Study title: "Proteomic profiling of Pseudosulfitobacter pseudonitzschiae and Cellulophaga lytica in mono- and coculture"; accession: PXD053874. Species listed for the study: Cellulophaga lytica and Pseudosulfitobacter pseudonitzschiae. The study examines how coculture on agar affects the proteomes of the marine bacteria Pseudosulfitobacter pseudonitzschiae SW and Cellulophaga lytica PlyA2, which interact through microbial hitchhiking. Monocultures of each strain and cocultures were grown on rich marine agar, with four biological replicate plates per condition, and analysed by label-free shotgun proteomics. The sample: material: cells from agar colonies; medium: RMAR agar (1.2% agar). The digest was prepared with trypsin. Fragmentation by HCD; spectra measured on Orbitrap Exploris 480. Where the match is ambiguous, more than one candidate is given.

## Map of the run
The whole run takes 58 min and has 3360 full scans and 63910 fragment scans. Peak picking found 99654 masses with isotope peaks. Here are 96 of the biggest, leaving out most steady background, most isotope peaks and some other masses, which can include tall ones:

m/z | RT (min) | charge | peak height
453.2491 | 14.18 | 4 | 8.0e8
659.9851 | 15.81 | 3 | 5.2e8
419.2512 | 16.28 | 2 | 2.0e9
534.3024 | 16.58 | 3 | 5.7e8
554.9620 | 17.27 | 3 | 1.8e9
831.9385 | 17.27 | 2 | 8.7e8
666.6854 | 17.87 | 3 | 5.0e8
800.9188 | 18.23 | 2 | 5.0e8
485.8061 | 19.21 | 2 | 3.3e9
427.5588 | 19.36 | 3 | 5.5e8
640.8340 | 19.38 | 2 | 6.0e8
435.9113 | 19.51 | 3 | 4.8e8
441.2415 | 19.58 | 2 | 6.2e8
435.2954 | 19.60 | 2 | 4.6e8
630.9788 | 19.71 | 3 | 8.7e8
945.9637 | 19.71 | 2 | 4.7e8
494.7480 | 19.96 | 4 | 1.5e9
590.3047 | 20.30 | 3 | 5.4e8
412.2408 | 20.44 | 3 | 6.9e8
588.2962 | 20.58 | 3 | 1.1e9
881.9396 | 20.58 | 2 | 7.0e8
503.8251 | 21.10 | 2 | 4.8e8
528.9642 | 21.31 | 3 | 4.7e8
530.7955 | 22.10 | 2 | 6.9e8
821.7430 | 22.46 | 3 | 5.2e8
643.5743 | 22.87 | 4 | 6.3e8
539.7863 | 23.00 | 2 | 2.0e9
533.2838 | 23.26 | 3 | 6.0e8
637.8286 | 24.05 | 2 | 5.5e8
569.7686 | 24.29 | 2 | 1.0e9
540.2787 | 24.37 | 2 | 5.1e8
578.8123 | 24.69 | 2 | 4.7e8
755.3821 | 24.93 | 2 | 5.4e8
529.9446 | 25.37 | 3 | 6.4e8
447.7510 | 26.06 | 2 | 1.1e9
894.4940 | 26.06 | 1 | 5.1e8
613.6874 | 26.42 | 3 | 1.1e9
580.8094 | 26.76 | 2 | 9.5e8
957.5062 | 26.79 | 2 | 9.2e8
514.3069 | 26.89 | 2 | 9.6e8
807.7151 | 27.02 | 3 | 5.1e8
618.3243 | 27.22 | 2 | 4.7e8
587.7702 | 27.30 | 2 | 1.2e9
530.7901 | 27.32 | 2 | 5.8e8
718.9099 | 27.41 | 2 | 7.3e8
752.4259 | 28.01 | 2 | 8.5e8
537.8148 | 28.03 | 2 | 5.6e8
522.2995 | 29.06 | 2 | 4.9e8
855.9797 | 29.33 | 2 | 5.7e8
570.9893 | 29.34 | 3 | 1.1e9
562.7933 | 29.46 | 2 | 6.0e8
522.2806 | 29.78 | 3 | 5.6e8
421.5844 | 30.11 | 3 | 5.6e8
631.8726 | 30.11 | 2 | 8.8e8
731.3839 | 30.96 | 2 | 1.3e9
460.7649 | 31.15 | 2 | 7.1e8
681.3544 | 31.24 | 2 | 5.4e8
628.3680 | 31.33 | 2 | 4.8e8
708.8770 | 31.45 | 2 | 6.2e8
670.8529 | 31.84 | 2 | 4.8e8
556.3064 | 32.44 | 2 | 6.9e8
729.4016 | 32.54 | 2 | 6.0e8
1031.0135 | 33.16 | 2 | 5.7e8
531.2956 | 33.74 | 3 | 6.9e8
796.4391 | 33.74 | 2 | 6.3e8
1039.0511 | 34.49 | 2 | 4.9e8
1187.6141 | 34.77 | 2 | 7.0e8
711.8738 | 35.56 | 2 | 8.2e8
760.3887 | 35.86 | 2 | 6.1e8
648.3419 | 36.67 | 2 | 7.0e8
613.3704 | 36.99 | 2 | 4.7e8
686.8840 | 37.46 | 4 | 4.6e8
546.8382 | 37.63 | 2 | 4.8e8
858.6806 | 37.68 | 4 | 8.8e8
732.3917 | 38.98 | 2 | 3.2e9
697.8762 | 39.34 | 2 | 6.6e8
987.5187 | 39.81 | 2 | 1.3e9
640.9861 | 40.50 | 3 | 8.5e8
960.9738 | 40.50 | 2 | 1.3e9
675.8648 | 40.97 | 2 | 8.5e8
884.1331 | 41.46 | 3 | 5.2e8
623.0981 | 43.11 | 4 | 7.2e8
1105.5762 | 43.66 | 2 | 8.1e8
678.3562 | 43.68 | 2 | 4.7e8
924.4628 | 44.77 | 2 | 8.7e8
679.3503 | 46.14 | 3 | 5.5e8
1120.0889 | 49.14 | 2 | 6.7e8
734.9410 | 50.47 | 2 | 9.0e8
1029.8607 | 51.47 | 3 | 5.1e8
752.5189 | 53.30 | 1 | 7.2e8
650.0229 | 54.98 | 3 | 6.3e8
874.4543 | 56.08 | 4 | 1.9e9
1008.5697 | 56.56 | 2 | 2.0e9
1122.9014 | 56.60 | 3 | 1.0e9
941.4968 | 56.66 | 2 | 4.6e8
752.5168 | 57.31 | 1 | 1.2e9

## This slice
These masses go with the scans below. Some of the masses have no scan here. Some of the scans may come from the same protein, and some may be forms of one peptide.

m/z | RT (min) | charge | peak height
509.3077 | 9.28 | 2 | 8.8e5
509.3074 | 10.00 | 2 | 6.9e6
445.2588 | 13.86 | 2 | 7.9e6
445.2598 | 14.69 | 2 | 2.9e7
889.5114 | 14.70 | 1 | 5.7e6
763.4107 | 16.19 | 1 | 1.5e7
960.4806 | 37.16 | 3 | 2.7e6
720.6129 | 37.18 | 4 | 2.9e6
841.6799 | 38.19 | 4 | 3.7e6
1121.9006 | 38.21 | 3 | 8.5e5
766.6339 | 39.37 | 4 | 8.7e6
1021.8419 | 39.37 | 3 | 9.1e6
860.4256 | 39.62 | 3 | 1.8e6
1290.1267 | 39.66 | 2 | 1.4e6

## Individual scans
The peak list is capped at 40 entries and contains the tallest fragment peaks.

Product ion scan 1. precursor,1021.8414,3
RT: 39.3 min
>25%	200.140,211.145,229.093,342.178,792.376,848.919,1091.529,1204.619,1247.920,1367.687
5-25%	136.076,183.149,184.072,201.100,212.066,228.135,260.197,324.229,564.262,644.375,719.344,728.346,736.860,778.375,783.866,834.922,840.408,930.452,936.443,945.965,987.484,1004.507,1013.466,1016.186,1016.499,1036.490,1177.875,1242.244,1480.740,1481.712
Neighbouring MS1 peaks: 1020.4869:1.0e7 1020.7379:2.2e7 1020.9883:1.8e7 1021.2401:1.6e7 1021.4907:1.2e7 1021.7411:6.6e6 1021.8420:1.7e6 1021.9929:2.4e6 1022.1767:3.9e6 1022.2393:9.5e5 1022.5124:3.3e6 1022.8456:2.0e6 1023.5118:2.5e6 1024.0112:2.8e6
Peak labels: y2 +IK = 260.197, y8 = 1004.507, y9 +S = 1091.529, y10 +L = 1204.619, y11 +Y = 1367.687, b2 +NI = 228.135, b8 = 1013.466, b9 2+ +N = 564.262, b12 2+ +LSQ = 728.346, b13 2+ +Q = 792.376, b14 2+ +I = 848.919, b15 2+ +Y = 930.452, y8-NH3 = 987.484, b12-H2O 2+ = 719.344, b13-NH3 2+ = 783.866, b14-NH3 2+ = 840.408, a2 = 200.140, immonium Y = 136.076
Sequence: NIEKEFDHNLSQQIYLSDESWNIIK
ID confidence: fairly confident
Protein: Uncharacterized protein (Celly_2764, F0RB04)

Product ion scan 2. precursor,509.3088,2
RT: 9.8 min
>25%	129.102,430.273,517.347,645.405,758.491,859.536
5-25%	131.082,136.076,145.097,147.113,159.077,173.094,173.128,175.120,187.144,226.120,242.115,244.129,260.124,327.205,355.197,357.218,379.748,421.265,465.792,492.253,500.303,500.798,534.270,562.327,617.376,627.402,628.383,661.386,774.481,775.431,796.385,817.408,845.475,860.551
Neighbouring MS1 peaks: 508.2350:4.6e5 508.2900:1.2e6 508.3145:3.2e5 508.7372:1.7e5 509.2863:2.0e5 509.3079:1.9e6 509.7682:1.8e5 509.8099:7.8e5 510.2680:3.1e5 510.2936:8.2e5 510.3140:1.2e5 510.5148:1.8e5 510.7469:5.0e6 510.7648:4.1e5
Peak labels: y1 +K = 147.113, y4 +TIR = 517.347, y5 +Q = 645.405, y6 +I = 758.491, y6 2+ = 379.748, y7 +T = 859.536, y7 2+ = 430.273, y8 2+ +A = 465.792, b2 +SA = 159.077, b3 +T = 260.124, y1-H2O = 129.102, y5-NH3 = 628.383, y7-H2O 2+ = 421.265, b3-H2O = 242.115, b4-H2O = 355.197, a2 = 131.082, precursor-H2O 2+ = 500.303, precursor-NH3 2+ = 500.798, int. AT-CO = 145.097, int. AT = 173.094
Sequence: SATIQTIRK
ID confidence: confident
Protein: Uncharacterized protein (Celly_2764, F0RB04)

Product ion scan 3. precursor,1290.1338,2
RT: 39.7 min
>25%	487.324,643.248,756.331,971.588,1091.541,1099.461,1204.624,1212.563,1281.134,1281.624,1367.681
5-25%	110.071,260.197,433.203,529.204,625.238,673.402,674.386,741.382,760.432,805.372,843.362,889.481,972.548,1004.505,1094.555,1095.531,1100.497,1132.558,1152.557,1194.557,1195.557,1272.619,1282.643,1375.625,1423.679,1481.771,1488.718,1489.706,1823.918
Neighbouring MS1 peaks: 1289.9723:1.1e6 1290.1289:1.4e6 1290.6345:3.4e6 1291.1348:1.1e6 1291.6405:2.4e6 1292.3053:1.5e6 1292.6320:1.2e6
Relative to scan 1, the neutral mass is about 484.25 Da lighter. Recurring here: scan 1's y2, y8, y9, y10 and y11. Shifted by that mass: scan 1's b8 to 529.204 (b4 here).
Peak labels: y2 +IK = 260.197, y4 +NI = 487.324, y5 +W = 673.402, y6 +S = 760.432, y7 +E = 889.481, y8 +D = 1004.505, y9 +S = 1091.541, y10 +L = 1204.624, y11 +Y = 1367.681, y15 = 1823.918, y18 2+ +HNL = 1094.555, b4 = 529.204, b5 +N = 643.248, b6 +L = 756.331, b7 +S = 843.362, b10 +QQI = 1212.563, b11 +Y = 1375.625, b12 +L = 1488.718, b5-H2O = 625.238, b10-H2O = 1194.557, immonium H = 110.071, b10-H2O isotope = 1195.557
Sequence: EFDHNLSQQIYLSDESWNIIK
ID confidence: confident
Protein: Uncharacterized protein (Celly_2764, F0RB04)

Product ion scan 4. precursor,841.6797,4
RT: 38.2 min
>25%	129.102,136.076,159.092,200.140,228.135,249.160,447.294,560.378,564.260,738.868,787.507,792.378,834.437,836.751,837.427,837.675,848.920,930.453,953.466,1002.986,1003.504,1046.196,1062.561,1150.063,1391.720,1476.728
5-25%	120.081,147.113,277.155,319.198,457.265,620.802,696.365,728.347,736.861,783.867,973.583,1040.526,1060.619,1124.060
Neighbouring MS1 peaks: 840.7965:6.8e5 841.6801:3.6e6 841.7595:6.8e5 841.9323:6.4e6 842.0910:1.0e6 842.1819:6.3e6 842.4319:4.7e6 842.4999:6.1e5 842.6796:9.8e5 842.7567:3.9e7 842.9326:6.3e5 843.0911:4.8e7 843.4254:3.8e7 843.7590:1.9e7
Compared with scan 1, this peptide measures about 300.19 Da heavier. The peaks in common include that scan's b2, b9 2+, b12 2+, b13 2+, b14 2+ and b15 2+. Shifted by that mass: that scan's y2 to 560.378 (y5 here), y9 to 1391.720 (y12 here).
Peak labels: y1 +K = 147.113, y3 +TA = 319.198, y4 +K = 447.294, y5 +I = 560.378, y7 +NI = 787.507, y8 +W = 973.583, y9 +S = 1060.619, y12 +SDE = 1391.720, y12 2+ = 696.365, y14 2+ +YL = 834.437, y18 2+ = 1062.561, y26 3+ = 1046.196, b2 +NI = 228.135, b9 2+ = 564.260, b10 2+ +L = 620.802, b12 2+ +SQ = 728.347, b13 2+ +Q = 792.378, b14 2+ +I = 848.920, b15 2+ +Y = 930.453, y1-H2O = 129.102, b13-NH3 2+ = 783.867, a2 = 200.140, precursor-NH3 4+ = 837.427, int. IY-CO = 249.160, int. IY = 277.155, immonium F = 120.081, immonium Y = 136.076, immonium W = 159.092, precursor-NH3 4+ isotope = 837.675
Sequence: NIEKEFDHNLSQQIYLSDESWNIIKTAK
ID confidence: confident
Protein: Uncharacterized protein (Celly_2764, F0RB04)

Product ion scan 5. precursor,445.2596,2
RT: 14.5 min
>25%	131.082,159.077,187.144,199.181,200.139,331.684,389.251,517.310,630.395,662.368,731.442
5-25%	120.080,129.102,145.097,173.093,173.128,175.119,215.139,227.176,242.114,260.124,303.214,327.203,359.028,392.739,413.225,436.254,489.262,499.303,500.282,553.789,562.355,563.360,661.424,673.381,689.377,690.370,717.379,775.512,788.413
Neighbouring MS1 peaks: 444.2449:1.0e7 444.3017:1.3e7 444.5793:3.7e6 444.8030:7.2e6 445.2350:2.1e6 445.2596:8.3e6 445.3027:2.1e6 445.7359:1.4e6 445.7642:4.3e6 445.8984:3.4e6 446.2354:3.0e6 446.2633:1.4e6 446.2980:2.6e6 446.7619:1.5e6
Compared with scan 2, the neutral mass is about 128.10 Da lighter. Shared peaks include that scan's b2 and b3. Moved by the same mass: scan 2's y4 to 389.251 (y3 here), y5 to 517.310 (y4 here), y6 to 630.395 (y5 here), y7 to 731.442 (y6 here).
Peak labels: y1 +R = 175.119, y3 +TI = 389.251, y4 +Q = 517.310, y5 +I = 630.395, y6 +T = 731.442, b2 +SA = 159.077, b3 +T = 260.124, y4-H2O = 499.303, y4-NH3 = 500.282, y7-H2O 2+ = 392.739, b3-H2O = 242.114, a2 = 131.082, precursor-H2O 2+ = 436.254, int. AT-CO = 145.097, int. AT = 173.093, int. TI-CO = 187.144, int. TI = 215.139
Sequence: SATIQTIR
ID confidence: confident
Protein: Uncharacterized protein (Celly_2764, F0RB04)

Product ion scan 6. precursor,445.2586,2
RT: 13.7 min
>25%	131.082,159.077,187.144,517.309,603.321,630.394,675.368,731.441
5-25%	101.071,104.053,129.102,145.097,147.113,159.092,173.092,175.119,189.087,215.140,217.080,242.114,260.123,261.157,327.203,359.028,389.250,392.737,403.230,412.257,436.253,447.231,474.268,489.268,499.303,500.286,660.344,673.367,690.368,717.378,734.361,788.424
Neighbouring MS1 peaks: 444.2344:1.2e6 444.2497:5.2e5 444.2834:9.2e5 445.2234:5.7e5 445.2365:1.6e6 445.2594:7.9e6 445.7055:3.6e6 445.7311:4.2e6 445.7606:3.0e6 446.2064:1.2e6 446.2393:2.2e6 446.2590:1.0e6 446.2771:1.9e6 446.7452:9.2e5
Same precursor as scan 5. Shared peaks include scan 5's b2, b3, y1, y3, y4, y5 and y6.
Peak labels: y1 +R = 175.119, y3 +TI = 389.250, y4 +Q = 517.309, y5 +I = 630.394, y6 +T = 731.441, b2 +SA = 159.077, b3 +T = 260.123, y4-H2O = 499.303, y4-NH3 = 500.286, y7-H2O 2+ = 392.737, b3-H2O = 242.114, a2 = 131.082, precursor-H2O 2+ = 436.253, int. AT-CO = 145.097, int. AT = 173.092, int. TI-CO = 187.144, int. TI = 215.140, immonium Q = 101.071
Sequence: SATIQTIR
ID confidence: confident
Protein: Uncharacterized protein (Celly_2764, F0RB04)

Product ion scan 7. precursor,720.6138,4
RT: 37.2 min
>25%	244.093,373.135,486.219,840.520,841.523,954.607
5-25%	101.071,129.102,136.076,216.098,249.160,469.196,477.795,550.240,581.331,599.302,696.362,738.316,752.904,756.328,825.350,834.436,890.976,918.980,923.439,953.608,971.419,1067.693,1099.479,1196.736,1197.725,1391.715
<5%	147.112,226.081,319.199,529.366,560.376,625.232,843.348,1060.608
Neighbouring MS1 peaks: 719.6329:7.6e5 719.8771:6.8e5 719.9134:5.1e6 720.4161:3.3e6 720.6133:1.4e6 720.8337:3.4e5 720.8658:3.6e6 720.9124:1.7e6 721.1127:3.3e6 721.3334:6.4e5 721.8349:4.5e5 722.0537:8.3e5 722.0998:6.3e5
Relative to scan 3, the neutral mass is about 300.17 Da heavier. Recurring here: scan 3's b6. Moved by the same mass: scan 3's y2 to 560.376 (y5 here), y6 to 1060.608 (y9 here), y9 to 1391.715 (y12 here).
Peak labels: y1 +K = 147.112, y3 +TA = 319.199, y5 +IK = 560.376, y9 = 1060.608, y12 +SDE = 1391.715, y12 2+ = 696.362, y13 2+ +L = 752.904, y14 2+ +Y = 834.436, y15 2+ +I = 890.976, b6 = 756.328, b8 +SQ = 971.419, b8 2+ = 486.219, b9 +Q = 1099.479, b9 2+ = 550.240, y1-H2O = 129.102, b5-H2O = 625.232, b6-H2O = 738.316, b7-H2O = 825.350, immonium Q = 101.071, immonium Y = 136.076
Sequence: EFDHNLSQQIYLSDESWNIIKTAK
ID confidence: fairly confident
Protein: Uncharacterized protein (Celly_2764, F0RB04)
Probable second peptide in the scan: NEELIPVDGIVLK, charge 2, m/z 719.91; its peaks: b2 = 244.093, b3 = 373.135, y5 = 529.366, b5 = 599.302, y8 = 840.520, y9 = 953.608

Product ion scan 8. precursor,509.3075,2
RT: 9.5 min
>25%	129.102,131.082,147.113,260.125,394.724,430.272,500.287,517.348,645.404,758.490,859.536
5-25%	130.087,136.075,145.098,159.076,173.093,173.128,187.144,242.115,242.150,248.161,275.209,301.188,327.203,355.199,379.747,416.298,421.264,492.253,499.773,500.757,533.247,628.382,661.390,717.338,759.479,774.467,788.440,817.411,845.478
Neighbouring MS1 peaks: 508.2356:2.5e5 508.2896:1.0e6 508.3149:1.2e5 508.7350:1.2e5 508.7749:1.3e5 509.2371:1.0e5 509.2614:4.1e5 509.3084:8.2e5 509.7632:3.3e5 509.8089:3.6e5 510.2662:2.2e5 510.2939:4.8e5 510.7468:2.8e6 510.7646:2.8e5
The same precursor as scan 2 and at about the same time. Shared peaks include scan 2's b3, y1, y4, y5, y6, y6 2+, y7 and y7 2+.
Peak labels: y1 +K = 147.113, y3 +IR = 416.298, y4 +T = 517.348, y5 +Q = 645.404, y6 +I = 758.490, y6 2+ = 379.747, y7 +T = 859.536, y7 2+ = 430.272, b2 +SA = 159.076, b3 +T = 260.125, y1-H2O = 129.102, y1-NH3 = 130.087, y5-NH3 = 628.382, y7-H2O 2+ = 421.264, b3-H2O = 242.115, b4-H2O = 355.199, a2 = 131.082, int. AT-CO = 145.098, int. AT = 173.093, int. IQ = 242.150
Sequence: SATIQTIRK
ID confidence: confident
Protein: Uncharacterized protein (Celly_2764, F0RB04)

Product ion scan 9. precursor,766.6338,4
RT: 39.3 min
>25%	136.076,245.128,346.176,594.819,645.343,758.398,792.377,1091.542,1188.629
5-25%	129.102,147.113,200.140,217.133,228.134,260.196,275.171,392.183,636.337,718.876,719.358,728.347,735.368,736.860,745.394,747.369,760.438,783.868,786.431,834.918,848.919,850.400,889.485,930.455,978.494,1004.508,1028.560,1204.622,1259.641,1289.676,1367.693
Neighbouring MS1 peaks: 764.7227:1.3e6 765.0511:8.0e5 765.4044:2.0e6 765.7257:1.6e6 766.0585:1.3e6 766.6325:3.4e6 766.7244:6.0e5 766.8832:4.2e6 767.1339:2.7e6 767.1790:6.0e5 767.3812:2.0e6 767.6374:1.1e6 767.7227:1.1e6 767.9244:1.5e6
The same neutral mass as scan 1, in a different charge state and at about the same time. The peaks in common include scan 1's b13 2+, b14 2+, b15 2+, y2, y8, y9, y10 and y11.
Peak labels: y1 +K = 147.113, y2 +I = 260.196, y6 = 760.438, y7 +E = 889.485, y8 +D = 1004.508, y9 +S = 1091.542, y10 +L = 1204.622, y11 +Y = 1367.693, b2 +NI = 228.134, b12 2+ = 728.347, b13 2+ +Q = 792.377, b14 2+ +I = 848.919, b15 2+ +Y = 930.455, y1-H2O = 129.102, b13-NH3 2+ = 783.868, b16-NH3 2+ = 978.494, a2 = 200.140, immonium Y = 136.076
Sequence: NIEKEFDHNLSQQIYLSDESWNIIK
ID confidence: fairly confident
Protein: Uncharacterized protein (Celly_2764, F0RB04)

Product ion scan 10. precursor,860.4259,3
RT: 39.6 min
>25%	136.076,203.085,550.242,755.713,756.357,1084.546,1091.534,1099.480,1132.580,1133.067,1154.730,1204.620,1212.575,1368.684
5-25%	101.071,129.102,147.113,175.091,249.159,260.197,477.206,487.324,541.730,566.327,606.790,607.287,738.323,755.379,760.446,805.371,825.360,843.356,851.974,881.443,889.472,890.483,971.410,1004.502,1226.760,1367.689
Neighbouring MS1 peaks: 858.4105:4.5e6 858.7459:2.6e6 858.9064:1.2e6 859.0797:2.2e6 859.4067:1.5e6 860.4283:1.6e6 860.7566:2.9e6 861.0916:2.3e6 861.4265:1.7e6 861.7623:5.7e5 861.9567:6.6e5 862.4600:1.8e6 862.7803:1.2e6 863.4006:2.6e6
The same neutral mass as scan 3, at another charge and at about the same time. The peaks in common include that scan's y2, y4, y6, y7, y8, y9, y10 and y11.
Peak labels: y1 +K = 147.113, y2 +I = 260.197, y4 +NI = 487.324, y6 +SW = 760.446, y7 +E = 889.472, y8 +D = 1004.502, y9 +S = 1091.534, y10 +L = 1204.620, y11 +Y = 1367.689, b7 = 843.356, b8 +Q = 971.410, b9 +Q = 1099.480, b9 2+ = 550.242, b10 +I = 1212.575, b10 2+ = 606.790, y1-H2O = 129.102, b6-H2O = 738.323, b7-H2O = 825.360, b8-H2O 2+ = 477.206, b9-NH3 2+ = 541.730, immonium Q = 101.071, immonium Y = 136.076, b10 2+ isotope = 607.287, y7 isotope = 890.483, y11 isotope = 1368.684
Sequence: EFDHNLSQQIYLSDESWNIIK
ID confidence: fairly confident
Protein: Uncharacterized protein (Celly_2764, F0RB04)

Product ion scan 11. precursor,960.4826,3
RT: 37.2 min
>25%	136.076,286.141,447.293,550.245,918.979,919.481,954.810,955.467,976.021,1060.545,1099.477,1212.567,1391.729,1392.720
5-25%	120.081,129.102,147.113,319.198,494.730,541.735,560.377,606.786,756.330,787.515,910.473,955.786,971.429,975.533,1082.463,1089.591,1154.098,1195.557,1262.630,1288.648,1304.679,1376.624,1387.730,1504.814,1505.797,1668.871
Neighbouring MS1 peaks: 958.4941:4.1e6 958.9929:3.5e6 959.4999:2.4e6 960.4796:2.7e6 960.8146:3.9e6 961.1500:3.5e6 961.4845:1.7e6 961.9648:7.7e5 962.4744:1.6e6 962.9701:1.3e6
Same neutral mass as scan 7, in a different charge state and at about the same time. The peaks in common include that scan's b6, b8, b9, b9 2+, y1, y3, y5 and y12.
Peak labels: y1 +K = 147.113, y3 +TA = 319.198, y4 +K = 447.293, y5 +I = 560.377, y7 +NI = 787.515, y11 = 1304.679, y12 +S = 1391.729, y13 +L = 1504.814, b6 = 756.330, b8 +SQ = 971.429, b9 +Q = 1099.477, b9 2+ = 550.245, b10 +I = 1212.567, b10 2+ = 606.786, y1-H2O = 129.102, b9-NH3 = 1082.463, b9-NH3 2+ = 541.735, b10-NH3 = 1195.557, precursor-NH3 3+ = 954.810, immonium F = 120.081, immonium Y = 136.076, y12 isotope = 1392.720
Sequence: EFDHNLSQQIYLSDESWNIIKTAK
ID confidence: confident
Protein: Uncharacterized protein (Celly_2764, F0RB04)

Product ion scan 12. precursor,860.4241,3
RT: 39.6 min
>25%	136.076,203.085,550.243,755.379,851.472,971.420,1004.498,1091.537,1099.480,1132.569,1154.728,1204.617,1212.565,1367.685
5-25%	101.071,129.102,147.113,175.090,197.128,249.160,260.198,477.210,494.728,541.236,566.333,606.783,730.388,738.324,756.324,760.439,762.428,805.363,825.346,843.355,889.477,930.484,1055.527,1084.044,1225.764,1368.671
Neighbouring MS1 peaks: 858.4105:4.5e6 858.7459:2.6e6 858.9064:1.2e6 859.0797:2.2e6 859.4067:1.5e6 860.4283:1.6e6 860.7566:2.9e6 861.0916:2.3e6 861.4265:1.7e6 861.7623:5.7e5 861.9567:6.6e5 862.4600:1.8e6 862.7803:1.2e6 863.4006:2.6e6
Same neutral mass as scan 3, in a different charge state and at about the same time. Shared peaks include that scan's b10, y2, y6, y7, y8, y9, y10 and y11.
Peak labels: y1 +K = 147.113, y2 +I = 260.198, y6 = 760.439, y7 +E = 889.477, y8 +D = 1004.498, y9 +S = 1091.537, y10 +L = 1204.617, y11 +Y = 1367.685, b6 = 756.324, b7 +S = 843.355, b8 +Q = 971.420, b9 +Q = 1099.480, b9 2+ = 550.243, b10 +I = 1212.565, b10 2+ = 606.783, y1-H2O = 129.102, b6-H2O = 738.324, b7-H2O = 825.346, b8-H2O 2+ = 477.210, b9-H2O 2+ = 541.236, immonium Q = 101.071, immonium Y = 136.076
Sequence: EFDHNLSQQIYLSDESWNIIK
ID confidence: confident
Protein: Uncharacterized protein (Celly_2764, F0RB04)

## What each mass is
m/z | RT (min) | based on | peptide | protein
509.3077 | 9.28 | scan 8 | SATIQTIRK | Uncharacterized protein (F0RB04)
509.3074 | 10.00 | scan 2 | SATIQTIRK | Uncharacterized protein (F0RB04)
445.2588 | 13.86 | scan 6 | SATIQTIR | Uncharacterized protein (F0RB04)
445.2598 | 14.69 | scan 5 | SATIQTIR | Uncharacterized protein (F0RB04)
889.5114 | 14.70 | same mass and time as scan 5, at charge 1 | SATIQTIR | Uncharacterized protein (F0RB04)
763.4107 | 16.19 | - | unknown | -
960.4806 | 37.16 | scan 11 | EFDHNLSQQIYLSDESWNIIKTAK | Uncharacterized protein (F0RB04)
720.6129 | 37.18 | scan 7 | EFDHNLSQQIYLSDESWNIIKTAK | Uncharacterized protein (F0RB04)
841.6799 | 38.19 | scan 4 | NIEKEFDHNLSQQIYLSDESWNIIKTAK | Uncharacterized protein (F0RB04)
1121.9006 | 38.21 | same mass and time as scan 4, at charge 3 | NIEKEFDHNLSQQIYLSDESWNIIKTAK | Uncharacterized protein (F0RB04)
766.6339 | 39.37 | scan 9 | NIEKEFDHNLSQQIYLSDESWNIIK | Uncharacterized protein (F0RB04)
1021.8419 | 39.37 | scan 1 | NIEKEFDHNLSQQIYLSDESWNIIK | Uncharacterized protein (F0RB04)
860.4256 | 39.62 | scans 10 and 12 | EFDHNLSQQIYLSDESWNIIK | Uncharacterized protein (F0RB04)
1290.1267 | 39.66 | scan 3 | EFDHNLSQQIYLSDESWNIIK | Uncharacterized protein (F0RB04)

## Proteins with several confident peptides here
- Scans 1, 2, 3, 4, 5, 6, 7, 8, 9, 10, 11 and 12: 6 peptides of Uncharacterized protein (Celly_2764, F0RB04). These scans cover residues 94-130 of its 172 residues.